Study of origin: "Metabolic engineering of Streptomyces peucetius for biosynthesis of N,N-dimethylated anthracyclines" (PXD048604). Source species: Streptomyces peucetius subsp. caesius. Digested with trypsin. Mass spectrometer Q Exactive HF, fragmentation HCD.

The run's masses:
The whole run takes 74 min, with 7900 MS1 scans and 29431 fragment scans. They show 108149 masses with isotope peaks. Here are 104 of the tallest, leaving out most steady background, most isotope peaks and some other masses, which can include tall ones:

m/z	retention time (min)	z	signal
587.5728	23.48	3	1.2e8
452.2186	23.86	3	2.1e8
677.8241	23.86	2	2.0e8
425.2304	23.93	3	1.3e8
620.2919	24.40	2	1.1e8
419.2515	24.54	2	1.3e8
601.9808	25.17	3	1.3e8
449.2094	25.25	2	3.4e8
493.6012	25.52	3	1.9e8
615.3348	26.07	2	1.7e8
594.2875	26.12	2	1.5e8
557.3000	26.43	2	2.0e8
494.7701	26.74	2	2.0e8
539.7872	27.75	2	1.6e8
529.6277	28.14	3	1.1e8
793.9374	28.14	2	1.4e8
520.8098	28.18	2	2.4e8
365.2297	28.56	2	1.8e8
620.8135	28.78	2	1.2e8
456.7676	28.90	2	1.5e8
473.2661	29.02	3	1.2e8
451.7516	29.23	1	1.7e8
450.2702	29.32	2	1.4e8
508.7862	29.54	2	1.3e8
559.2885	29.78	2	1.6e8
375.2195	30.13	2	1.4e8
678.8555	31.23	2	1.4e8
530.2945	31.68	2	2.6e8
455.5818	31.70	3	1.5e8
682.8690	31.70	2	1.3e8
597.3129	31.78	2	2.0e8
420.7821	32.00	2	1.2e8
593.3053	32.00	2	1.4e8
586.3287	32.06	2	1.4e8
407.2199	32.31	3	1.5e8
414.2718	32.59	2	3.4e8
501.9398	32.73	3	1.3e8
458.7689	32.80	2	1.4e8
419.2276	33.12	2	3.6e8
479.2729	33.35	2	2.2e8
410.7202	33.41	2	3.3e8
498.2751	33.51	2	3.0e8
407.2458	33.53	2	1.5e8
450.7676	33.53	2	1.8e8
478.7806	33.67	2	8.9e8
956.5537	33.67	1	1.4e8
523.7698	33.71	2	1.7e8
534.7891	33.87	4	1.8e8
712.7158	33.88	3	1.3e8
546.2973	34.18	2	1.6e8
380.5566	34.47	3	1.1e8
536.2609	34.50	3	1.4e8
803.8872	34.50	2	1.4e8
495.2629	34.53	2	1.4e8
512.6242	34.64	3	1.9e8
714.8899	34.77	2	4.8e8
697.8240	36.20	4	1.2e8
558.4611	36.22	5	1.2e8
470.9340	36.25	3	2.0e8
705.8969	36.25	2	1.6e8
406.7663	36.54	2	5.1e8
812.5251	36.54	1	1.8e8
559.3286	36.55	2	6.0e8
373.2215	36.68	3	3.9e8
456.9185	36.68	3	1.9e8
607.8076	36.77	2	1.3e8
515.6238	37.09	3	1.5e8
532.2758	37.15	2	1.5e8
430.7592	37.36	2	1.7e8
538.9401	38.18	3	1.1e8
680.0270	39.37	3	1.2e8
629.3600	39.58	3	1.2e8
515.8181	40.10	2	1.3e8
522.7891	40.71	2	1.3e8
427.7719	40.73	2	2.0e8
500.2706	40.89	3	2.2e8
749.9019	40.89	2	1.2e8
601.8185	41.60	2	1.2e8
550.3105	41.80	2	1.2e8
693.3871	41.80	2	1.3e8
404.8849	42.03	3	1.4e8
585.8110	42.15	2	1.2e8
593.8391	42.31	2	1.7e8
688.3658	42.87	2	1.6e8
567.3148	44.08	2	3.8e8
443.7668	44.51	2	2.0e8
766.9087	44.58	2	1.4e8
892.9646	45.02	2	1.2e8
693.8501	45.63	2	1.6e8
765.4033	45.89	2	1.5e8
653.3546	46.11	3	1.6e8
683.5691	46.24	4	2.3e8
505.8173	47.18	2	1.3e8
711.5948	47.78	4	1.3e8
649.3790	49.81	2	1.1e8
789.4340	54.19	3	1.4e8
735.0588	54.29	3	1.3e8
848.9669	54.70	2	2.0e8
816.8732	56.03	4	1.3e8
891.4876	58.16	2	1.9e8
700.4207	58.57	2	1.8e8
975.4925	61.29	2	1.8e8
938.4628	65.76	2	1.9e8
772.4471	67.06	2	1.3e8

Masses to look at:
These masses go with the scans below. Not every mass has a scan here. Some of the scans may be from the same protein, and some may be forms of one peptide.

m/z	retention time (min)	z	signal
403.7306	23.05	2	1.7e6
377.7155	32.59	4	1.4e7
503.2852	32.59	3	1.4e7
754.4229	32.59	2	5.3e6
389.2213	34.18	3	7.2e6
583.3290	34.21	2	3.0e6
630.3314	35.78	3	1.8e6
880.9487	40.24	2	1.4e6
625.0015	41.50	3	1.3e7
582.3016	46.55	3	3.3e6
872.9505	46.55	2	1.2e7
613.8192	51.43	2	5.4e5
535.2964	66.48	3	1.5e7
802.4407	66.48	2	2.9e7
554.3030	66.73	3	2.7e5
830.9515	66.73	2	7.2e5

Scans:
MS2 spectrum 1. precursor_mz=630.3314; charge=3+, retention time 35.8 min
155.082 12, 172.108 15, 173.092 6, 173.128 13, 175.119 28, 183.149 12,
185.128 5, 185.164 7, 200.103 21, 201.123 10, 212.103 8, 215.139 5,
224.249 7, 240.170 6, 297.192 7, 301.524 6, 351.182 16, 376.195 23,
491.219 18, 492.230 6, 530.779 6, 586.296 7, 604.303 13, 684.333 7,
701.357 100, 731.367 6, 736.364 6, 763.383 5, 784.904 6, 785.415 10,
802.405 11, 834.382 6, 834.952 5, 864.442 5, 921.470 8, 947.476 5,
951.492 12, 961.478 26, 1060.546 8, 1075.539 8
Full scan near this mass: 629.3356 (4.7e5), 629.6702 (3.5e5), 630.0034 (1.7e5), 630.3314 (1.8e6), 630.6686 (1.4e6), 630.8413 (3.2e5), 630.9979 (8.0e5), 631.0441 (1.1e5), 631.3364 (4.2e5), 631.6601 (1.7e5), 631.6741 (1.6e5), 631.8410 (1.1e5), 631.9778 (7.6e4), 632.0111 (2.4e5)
Shortlist:
1. KATLTTTM[Oxidation]GPGIPLDSNR, highly likely
Fragment assignments: 175.119 (y1 +R); 376.195 (y3 +SN); 491.219 (y4 +D); 604.303 (y5 +L); 701.357 (y6 +P); 351.182 (y6²⁺); 864.442 (b8); 921.470 (b9 +G); 1075.539 (b11 +PG); 586.296 (y5-H2O); 684.333 (y6-NH3); 951.492 (y9-NH3); 155.082 (GP internal); 173.092 (AT internal); 212.103 (GPG internal); 215.139 (TL internal)

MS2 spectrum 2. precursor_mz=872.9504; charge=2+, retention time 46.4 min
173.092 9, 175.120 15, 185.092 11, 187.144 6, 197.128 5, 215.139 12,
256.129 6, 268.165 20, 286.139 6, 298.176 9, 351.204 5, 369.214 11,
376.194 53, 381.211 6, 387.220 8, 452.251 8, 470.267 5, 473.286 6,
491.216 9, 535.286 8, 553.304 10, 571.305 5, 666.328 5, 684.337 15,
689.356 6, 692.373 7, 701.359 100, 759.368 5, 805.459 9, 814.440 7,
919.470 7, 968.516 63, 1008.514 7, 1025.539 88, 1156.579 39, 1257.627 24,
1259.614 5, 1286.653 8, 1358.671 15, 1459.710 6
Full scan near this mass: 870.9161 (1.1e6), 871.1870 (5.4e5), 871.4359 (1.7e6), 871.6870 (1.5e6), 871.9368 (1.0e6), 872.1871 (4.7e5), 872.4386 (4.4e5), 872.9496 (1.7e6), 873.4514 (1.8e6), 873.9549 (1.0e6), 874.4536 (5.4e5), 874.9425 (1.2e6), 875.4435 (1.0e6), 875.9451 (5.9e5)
Compared with scan 1, this peptide measures about 144.09 Da lighter. The peaks in common include that scan's y1, y3, y4 and y6.
Shortlist:
1. ATLTTTMGPGIPLDSNR, almost certain
Fragment assignments: 175.120 (y1 +R); 376.194 (y3 +SN); 491.216 (y4 +D); 701.359 (y6 +PL); 814.440 (y7 +I); 968.516 (y9 +PG); 1025.539 (y10 +G); 1156.579 (y11 +M); 1257.627 (y12 +T); 1358.671 (y13 +T); 1459.710 (y14 +T); 173.092 (b2 +AT); 387.220 (b4 +LT); 684.337 (y6-NH3); 1008.514 (y10-NH3); 268.165 (b3-H2O); 369.214 (b4-H2O); 571.305 (b6-H2O); 759.368 (b8-H2O); 187.144 (TL-CO internal); 197.128 (TL-H2O internal); 215.139 (TL internal)

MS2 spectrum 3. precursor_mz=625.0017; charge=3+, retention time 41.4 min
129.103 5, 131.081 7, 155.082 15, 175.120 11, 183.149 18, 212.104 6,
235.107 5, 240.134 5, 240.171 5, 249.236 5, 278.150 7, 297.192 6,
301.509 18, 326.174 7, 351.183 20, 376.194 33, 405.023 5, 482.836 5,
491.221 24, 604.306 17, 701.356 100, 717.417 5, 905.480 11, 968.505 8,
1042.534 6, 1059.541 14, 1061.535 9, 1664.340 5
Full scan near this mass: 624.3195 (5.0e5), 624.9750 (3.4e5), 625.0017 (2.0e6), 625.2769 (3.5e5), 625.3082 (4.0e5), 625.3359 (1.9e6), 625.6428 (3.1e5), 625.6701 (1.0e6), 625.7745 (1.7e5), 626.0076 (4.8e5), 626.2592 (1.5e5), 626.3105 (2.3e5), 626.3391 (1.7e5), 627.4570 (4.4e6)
Against scan 1, this peptide measures about 15.99 Da lighter. The peaks in common include that scan's y1, y3, y4, y5, y6 and y6²⁺. Moved by the same mass: scan 1's b9 to 905.480, b11 to 1059.541.
Shortlist:
1. KATLTTTMGPGIPLDSNR, highly likely
Fragment assignments: 175.120 (y1 +R); 376.194 (y3 +SN); 491.221 (y4 +D); 604.306 (y5 +L); 701.356 (y6 +P); 351.183 (y6²⁺); 968.505 (y9 +PGI); 717.417 (b7); 905.480 (b9 +MG); 1059.541 (b11 +PG); 1042.534 (b11-NH3); 155.082 (GP internal); 212.104 (GPG internal); 326.174 (PLD internal)

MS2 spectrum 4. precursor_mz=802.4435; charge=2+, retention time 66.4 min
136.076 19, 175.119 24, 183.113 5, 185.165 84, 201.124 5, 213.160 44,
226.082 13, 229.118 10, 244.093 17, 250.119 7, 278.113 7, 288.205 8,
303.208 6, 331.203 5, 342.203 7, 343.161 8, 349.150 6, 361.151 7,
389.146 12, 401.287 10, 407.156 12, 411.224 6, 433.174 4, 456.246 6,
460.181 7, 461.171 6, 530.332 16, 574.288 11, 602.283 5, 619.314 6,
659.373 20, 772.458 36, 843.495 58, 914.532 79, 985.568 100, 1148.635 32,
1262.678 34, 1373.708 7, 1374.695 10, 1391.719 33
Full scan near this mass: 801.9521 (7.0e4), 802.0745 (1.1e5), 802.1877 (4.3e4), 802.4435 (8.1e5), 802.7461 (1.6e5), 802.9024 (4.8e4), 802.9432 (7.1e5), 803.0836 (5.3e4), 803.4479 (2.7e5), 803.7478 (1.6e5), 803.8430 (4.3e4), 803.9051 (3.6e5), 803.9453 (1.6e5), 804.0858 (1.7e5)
Shortlist:
1. LVENYAAALEEILR, almost certain
Fragment assignments: 175.119 (y1 +R); 288.205 (y2 +L); 401.287 (y3 +I); 530.332 (y4 +E); 659.373 (y5 +E); 772.458 (y6 +L); 843.495 (y7 +A); 914.532 (y8 +A); 985.568 (y9 +A); 1148.635 (y10 +Y); 1262.678 (y11 +N); 1391.719 (y12 +E); 213.160 (b2 +LV); 342.203 (b3 +E); 456.246 (b4 +N); 619.314 (b5 +Y); 1373.708 (y12-H2O); 1374.695 (y12-NH3); 602.283 (b5-NH3); 185.165 (a2); 201.124 (VE-CO internal); 226.082 (EN-H2O internal); 229.118 (VE internal); 244.093 (EN internal); 250.119 (NY-CO internal); 278.113 (NY internal); 343.161 (VEN internal); 349.150 (NYA internal); 389.146 (ENY-H2O internal); 407.156 (ENY internal); 136.076 (imm. Y)

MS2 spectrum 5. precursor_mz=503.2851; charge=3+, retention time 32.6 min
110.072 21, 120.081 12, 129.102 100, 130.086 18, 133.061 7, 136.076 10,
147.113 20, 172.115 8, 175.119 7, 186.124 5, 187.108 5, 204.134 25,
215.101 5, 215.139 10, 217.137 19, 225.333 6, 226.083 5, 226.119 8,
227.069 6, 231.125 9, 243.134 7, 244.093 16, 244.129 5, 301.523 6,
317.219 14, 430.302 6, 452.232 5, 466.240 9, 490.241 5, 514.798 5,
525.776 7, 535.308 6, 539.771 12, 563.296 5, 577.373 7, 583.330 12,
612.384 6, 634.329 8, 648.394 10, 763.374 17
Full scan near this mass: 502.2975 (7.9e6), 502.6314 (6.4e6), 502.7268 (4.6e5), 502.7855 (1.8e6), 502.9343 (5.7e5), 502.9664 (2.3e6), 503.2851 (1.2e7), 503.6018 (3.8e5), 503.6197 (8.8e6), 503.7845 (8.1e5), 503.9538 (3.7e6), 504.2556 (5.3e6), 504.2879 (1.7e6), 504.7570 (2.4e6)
Shortlist:
1. VDKHSNLHFIIGK, almost certain
Fragment assignments: 147.113 (y1 +K); 204.134 (y2 +G); 317.219 (y3 +I); 430.302 (y4 +I); 577.373 (y5 +F); 514.798 (y9²⁺); 583.330 (y10²⁺ +H); 215.101 (b2 +VD); 466.240 (b8²⁺); 539.771 (b9²⁺ +F); 129.102 (y1-H2O); 130.086 (y1-NH3); 186.124 (y2-H2O); 187.108 (a2); 110.072 (imm. H); 120.081 (imm. F)

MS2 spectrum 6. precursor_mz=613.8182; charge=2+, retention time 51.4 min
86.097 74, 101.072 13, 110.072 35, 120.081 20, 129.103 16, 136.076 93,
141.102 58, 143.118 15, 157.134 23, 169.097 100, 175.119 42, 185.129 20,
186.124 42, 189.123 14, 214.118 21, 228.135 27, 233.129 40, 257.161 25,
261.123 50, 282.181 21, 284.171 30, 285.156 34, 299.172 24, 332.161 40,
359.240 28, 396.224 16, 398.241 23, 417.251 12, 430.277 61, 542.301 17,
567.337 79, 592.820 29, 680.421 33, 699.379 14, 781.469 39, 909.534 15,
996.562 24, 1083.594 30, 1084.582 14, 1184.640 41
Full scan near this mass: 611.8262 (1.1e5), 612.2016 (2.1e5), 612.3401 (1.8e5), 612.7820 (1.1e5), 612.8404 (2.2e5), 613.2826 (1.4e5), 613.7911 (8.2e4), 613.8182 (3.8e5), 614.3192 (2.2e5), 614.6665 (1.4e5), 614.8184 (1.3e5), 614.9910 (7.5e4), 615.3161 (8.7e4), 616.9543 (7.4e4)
Shortlist: no confident match

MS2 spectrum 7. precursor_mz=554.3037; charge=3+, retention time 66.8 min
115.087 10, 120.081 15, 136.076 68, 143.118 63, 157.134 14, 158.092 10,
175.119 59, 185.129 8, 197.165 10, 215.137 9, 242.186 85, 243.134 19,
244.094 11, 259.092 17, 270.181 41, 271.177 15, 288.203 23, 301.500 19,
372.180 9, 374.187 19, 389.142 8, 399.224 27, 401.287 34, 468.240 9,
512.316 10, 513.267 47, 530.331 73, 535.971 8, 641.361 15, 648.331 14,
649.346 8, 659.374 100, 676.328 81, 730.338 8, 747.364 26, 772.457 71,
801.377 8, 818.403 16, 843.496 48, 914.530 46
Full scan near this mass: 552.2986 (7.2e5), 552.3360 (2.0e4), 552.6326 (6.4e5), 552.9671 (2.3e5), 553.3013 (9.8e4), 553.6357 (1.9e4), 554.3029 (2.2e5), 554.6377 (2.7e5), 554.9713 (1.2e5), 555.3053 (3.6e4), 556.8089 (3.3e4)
Against scan 4, the neutral mass is about 57.02 Da heavier. The peaks in common include scan 4's y1, y2, y3, y4, y5, y6, y7 and y8. Shifted by that mass: scan 4's b2 to 270.181, b3 to 399.224, b4 to 513.267, b5 to 676.328.
Shortlist:
1. [Carbamidomethyl]-LVENYAAALEEILR, more likely than not
Fragment assignments: 175.119 (y1 +R); 288.203 (y2 +L); 401.287 (y3 +I); 530.331 (y4 +E); 659.374 (y5 +E); 772.457 (y6 +L); 843.496 (y7 +A); 914.530 (y8 +A); 270.181 (b2 +[Carbamidomethyl]-LV); 399.224 (b3 +E); 513.267 (b4 +N); 676.328 (b5 +Y); 747.364 (b6 +A); 818.403 (b7 +A); 158.092 (y1-NH3); 271.177 (y2-NH3); 512.316 (y4-H2O); 641.361 (y5-H2O); 730.338 (b6-NH3); 801.377 (b7-NH3); 143.118 (a1); 242.186 (a2); 648.331 (a5); 157.134 (AL-CO internal); 185.129 (AL internal); 215.137 (LE-CO internal); 243.134 (LE internal); 244.094 (EN internal); 259.092 (EE internal); 372.180 (LEE internal); 136.076 (imm. Y)

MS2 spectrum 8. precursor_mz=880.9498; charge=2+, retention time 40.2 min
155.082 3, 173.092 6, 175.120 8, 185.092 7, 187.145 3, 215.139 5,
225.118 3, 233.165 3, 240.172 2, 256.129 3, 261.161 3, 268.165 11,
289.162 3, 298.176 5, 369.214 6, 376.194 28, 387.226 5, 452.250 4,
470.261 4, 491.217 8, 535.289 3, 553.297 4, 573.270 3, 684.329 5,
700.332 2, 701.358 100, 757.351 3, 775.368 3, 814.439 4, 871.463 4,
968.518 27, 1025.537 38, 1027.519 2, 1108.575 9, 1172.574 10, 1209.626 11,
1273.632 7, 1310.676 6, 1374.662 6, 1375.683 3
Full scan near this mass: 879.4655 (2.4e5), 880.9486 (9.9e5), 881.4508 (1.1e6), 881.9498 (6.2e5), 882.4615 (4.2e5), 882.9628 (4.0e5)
Against scan 2, this peptide measures about 16.00 Da heavier. Shared peaks include scan 2's b4, y1, y3, y4, y6, y7, y9 and y10. Moved by the same mass: that scan's y11 to 1172.574, y12 to 1273.632, y13 to 1374.662.
Shortlist:
1. ATLTTTM[Oxidation]GPGIPLDSNR, almost certain
Fragment assignments: 175.120 (y1 +R); 289.162 (y2 +N); 376.194 (y3 +S); 491.217 (y4 +D); 701.358 (y6 +PL); 814.439 (y7 +I); 871.463 (y8 +G); 968.518 (y9 +P); 1025.537 (y10 +G); 1172.574 (y11 +M[Oxidation]); 1273.632 (y12 +T); 1374.662 (y13 +T); 173.092 (b2 +AT); 387.226 (b4 +LT); 684.329 (y6-NH3); 1108.575 (y11-CH4SO); 1209.626 (y12-CH4SO); 1310.676 (y13-CH4SO); 155.082 (b2-H2O); 268.165 (b3-H2O); 369.214 (b4-H2O); 470.261 (b5-H2O); 775.368 (b8-H2O); 187.145 (TL-CO internal); 215.139 (TL internal)

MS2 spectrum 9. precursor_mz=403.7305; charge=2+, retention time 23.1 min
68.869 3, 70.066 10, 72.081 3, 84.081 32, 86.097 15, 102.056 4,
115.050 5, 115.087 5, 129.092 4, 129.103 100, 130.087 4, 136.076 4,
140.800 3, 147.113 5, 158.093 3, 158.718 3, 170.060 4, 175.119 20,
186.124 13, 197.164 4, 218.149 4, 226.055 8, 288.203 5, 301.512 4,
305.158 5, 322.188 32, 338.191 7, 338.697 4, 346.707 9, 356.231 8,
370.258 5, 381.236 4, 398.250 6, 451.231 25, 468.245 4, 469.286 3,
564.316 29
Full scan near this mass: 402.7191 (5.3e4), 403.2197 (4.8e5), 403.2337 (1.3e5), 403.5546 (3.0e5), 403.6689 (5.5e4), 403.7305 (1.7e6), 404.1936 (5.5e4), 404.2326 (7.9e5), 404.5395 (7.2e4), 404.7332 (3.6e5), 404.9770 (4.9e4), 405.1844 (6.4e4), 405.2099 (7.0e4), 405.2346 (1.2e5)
Shortlist:
1. GGKIEFR, almost certain
Fragment assignments: 175.119 (y1 +R); 322.188 (y2 +F); 451.231 (y3 +E); 564.316 (y4 +I); 346.707 (y5²⁺ +K); 115.050 (b2 +GG); 356.231 (b4 +KI); 158.093 (y1-NH3); 305.158 (y2-NH3); 338.191 (y5-NH3²⁺); 468.245 (b5-NH3); 84.081 (imm. K-NH3); 86.097 (imm. L/I); 102.056 (imm. E)

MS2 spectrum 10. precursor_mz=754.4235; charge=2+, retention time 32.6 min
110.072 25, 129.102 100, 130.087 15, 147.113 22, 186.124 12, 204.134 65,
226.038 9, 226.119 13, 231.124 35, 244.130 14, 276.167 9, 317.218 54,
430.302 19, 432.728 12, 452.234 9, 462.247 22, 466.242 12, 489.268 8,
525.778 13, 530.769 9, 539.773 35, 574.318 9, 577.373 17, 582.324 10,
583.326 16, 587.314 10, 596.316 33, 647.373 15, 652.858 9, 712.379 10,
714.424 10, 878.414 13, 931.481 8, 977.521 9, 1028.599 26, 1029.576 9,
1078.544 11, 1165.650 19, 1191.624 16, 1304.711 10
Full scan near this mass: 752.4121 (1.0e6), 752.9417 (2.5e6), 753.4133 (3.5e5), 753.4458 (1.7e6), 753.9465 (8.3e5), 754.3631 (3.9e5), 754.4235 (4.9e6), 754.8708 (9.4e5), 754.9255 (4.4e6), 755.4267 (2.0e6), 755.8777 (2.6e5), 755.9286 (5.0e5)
The same neutral mass as scan 5, at another charge and at about the same time. The peaks in common include scan 5's b8²⁺, b9²⁺, y1, y2, y3, y4, y5 and y10²⁺.
Shortlist:
1. VDKHSNLHFIIGK, almost certain
Fragment assignments: 147.113 (y1 +K); 204.134 (y2 +G); 317.218 (y3 +I); 430.302 (y4 +I); 577.373 (y5 +F); 714.424 (y6 +H); 1028.599 (y9 +SNL); 1165.650 (y10 +H); 583.326 (y10²⁺); 647.373 (y11²⁺ +K); 931.481 (b8); 466.242 (b8²⁺); 1078.544 (b9 +F); 539.773 (b9²⁺); 1191.624 (b10 +I); 596.316 (b10²⁺); 1304.711 (b11 +I); 652.858 (b11²⁺); 129.102 (y1-H2O); 130.087 (y1-NH3); 186.124 (y2-H2O); 574.318 (y10-H2O²⁺); 462.247 (b4-H2O); 530.769 (b9-H2O²⁺); 587.314 (b10-H2O²⁺); 244.130 (DK internal); 110.072 (imm. H)

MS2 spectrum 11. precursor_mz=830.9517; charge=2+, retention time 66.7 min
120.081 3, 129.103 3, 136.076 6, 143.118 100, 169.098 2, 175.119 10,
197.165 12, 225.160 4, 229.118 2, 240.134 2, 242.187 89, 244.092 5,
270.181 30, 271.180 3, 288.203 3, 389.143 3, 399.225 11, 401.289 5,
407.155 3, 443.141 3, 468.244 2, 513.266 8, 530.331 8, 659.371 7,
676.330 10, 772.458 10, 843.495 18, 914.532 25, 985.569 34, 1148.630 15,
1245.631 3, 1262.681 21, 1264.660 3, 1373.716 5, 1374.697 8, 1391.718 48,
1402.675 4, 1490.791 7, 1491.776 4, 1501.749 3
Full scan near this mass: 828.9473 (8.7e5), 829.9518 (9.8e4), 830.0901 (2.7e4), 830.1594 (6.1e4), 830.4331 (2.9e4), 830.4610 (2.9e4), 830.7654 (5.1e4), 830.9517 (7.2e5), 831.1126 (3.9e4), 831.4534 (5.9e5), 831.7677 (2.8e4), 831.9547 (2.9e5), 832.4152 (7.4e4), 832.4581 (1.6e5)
Compared with scan 4, this peptide measures about 57.02 Da heavier. Recurring here: scan 4's y5, y6, y7, y8, y9, y10, y11 and y12. Shifted by that mass: that scan's b2 to 270.181, b3 to 399.225, b4 to 513.266, b5 to 676.330.
Shortlist:
1. [Carbamidomethyl]-LVENYAAALEEILR, more likely than not
Fragment assignments: 175.119 (y1 +R); 288.203 (y2 +L); 401.289 (y3 +I); 530.331 (y4 +E); 659.371 (y5 +E); 772.458 (y6 +L); 843.495 (y7 +A); 914.532 (y8 +A); 985.569 (y9 +A); 1148.630 (y10 +Y); 1262.681 (y11 +N); 1391.718 (y12 +E); 1490.791 (y13 +V); 270.181 (b2 +[Carbamidomethyl]-LV); 399.225 (b3 +E); 513.266 (b4 +N); 676.330 (b5 +Y); 271.180 (y2-NH3); 1374.697 (y12-NH3); 143.118 (a1); 242.187 (a2); 229.118 (VE internal); 244.092 (EN internal); 407.155 (ENY internal); 136.076 (imm. Y)

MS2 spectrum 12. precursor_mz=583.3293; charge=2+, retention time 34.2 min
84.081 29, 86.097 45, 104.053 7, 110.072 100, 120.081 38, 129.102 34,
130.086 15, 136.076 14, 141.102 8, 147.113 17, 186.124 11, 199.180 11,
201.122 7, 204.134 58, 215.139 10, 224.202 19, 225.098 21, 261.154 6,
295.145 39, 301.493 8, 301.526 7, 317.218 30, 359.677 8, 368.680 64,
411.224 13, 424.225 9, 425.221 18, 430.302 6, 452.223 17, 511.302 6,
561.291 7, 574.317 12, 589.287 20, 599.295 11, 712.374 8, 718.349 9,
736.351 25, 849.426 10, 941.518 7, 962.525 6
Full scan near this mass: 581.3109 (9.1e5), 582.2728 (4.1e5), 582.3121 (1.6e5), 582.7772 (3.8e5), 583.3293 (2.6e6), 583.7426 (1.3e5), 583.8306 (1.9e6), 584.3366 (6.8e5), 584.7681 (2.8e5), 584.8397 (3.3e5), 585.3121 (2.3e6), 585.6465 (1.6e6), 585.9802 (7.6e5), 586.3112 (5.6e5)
Relative to scan 10, this peptide measures about 342.19 Da lighter. Recurring here: that scan's y1, y2, y3 and y4. Shifted by that mass, divided by the ion's charge: that scan's b8 to 589.287 (b5 here), b8²⁺ to 295.145 (b5²⁺ here), b9 to 736.351 (b6 here), b9²⁺ to 368.680 (b6²⁺ here), b10²⁺ to 425.221 (b7²⁺ here).
Shortlist:
1. HSNLHFIIGK, almost certain
Fragment assignments: 147.113 (y1 +K); 204.134 (y2 +G); 317.218 (y3 +I); 430.302 (y4 +I); 225.098 (b2 +HS); 452.223 (b4 +NL); 589.287 (b5 +H); 295.145 (b5²⁺); 736.351 (b6 +F); 368.680 (b6²⁺); 425.221 (b7²⁺ +I); 962.525 (b8 +I); 129.102 (y1-H2O); 130.086 (y1-NH3); 186.124 (y2-H2O); 359.677 (b6-H2O²⁺); 561.291 (a5); 574.317 (p-H2O²⁺); 511.302 (LHFI internal); 84.081 (imm. K-NH3); 86.097 (imm. L/I); 110.072 (imm. H); 120.081 (imm. F)

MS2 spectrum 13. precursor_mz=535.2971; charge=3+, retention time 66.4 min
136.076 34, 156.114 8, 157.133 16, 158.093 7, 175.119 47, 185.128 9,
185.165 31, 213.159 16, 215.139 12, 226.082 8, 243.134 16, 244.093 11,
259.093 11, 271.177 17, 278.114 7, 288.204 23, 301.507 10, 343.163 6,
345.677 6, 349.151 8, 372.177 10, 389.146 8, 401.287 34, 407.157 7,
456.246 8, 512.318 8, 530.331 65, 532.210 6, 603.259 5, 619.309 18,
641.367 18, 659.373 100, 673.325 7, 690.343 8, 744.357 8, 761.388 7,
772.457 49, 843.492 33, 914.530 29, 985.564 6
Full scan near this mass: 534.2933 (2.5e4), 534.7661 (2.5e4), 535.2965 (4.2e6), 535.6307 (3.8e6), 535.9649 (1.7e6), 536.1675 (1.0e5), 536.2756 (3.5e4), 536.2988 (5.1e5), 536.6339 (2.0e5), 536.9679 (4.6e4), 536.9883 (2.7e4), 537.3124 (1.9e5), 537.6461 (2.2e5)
Same neutral mass as scan 4, in a different charge state and at about the same time. Recurring here: scan 4's y2, y3, y4, y5, y6, y7, y8 and y9.
Shortlist:
1. LVENYAAALEEILR, almost certain
Fragment assignments: 175.119 (y1 +R); 288.204 (y2 +L); 401.287 (y3 +I); 530.331 (y4 +E); 659.373 (y5 +E); 772.457 (y6 +L); 843.492 (y7 +A); 914.530 (y8 +A); 985.564 (y9 +A); 213.159 (b2 +LV); 456.246 (b4 +EN); 619.309 (b5 +Y); 690.343 (b6 +A); 761.388 (b7 +A); 158.093 (y1-NH3); 271.177 (y2-NH3); 512.318 (y4-H2O); 641.367 (y5-H2O); 673.325 (b6-NH3); 744.357 (b7-NH3); 185.165 (a2); 157.133 (AL-CO internal); 185.128 (AL internal); 215.139 (LE-CO internal); 226.082 (EN-H2O internal); 243.134 (LE internal); 244.093 (EN internal); 259.093 (EE internal); 278.114 (NY internal); 343.163 (VEN internal); 349.151 (NYA internal); 372.177 (LEE internal); 389.146 (ENY-H2O internal); 407.157 (ENY internal); 136.076 (imm. Y)

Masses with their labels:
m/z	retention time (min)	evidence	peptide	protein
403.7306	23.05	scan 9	GGKIEFR	rplA
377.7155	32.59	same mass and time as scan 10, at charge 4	VDKHSNLHFIIGK	rplA
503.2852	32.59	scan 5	VDKHSNLHFIIGK	rplA
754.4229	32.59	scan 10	VDKHSNLHFIIGK	rplA
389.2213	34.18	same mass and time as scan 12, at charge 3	HSNLHFIIGK	rplA
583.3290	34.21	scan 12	HSNLHFIIGK	rplA
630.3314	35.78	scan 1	KATLTTTM[Oxidation]GPGIPLDSNR	rplA
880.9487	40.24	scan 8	ATLTTTM[Oxidation]GPGIPLDSNR	rplA
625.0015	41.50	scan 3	KATLTTTMGPGIPLDSNR	rplA
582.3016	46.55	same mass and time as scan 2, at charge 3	ATLTTTMGPGIPLDSNR	rplA
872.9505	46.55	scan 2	ATLTTTMGPGIPLDSNR	rplA
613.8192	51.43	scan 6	not assigned	-
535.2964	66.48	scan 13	LVENYAAALEEILR	rplA
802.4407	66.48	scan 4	LVENYAAALEEILR	rplA
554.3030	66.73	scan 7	[Carbamidomethyl]-LVENYAAALEEILR (uncertain)	rplA, if the peptide is right
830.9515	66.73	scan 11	[Carbamidomethyl]-LVENYAAALEEILR (uncertain)	rplA, if the peptide is right

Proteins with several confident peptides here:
- Scans 1, 2, 3, 4, 5, 8, 9, 10, 12 and 13: 6 peptides of Large ribosomal subunit protein uL1 (rplA, A0ABY6I9X2). These scans cover residues 159-178, 186-199 and 212-229 of its 242 residues. Scans 7 and 11 may belong here too.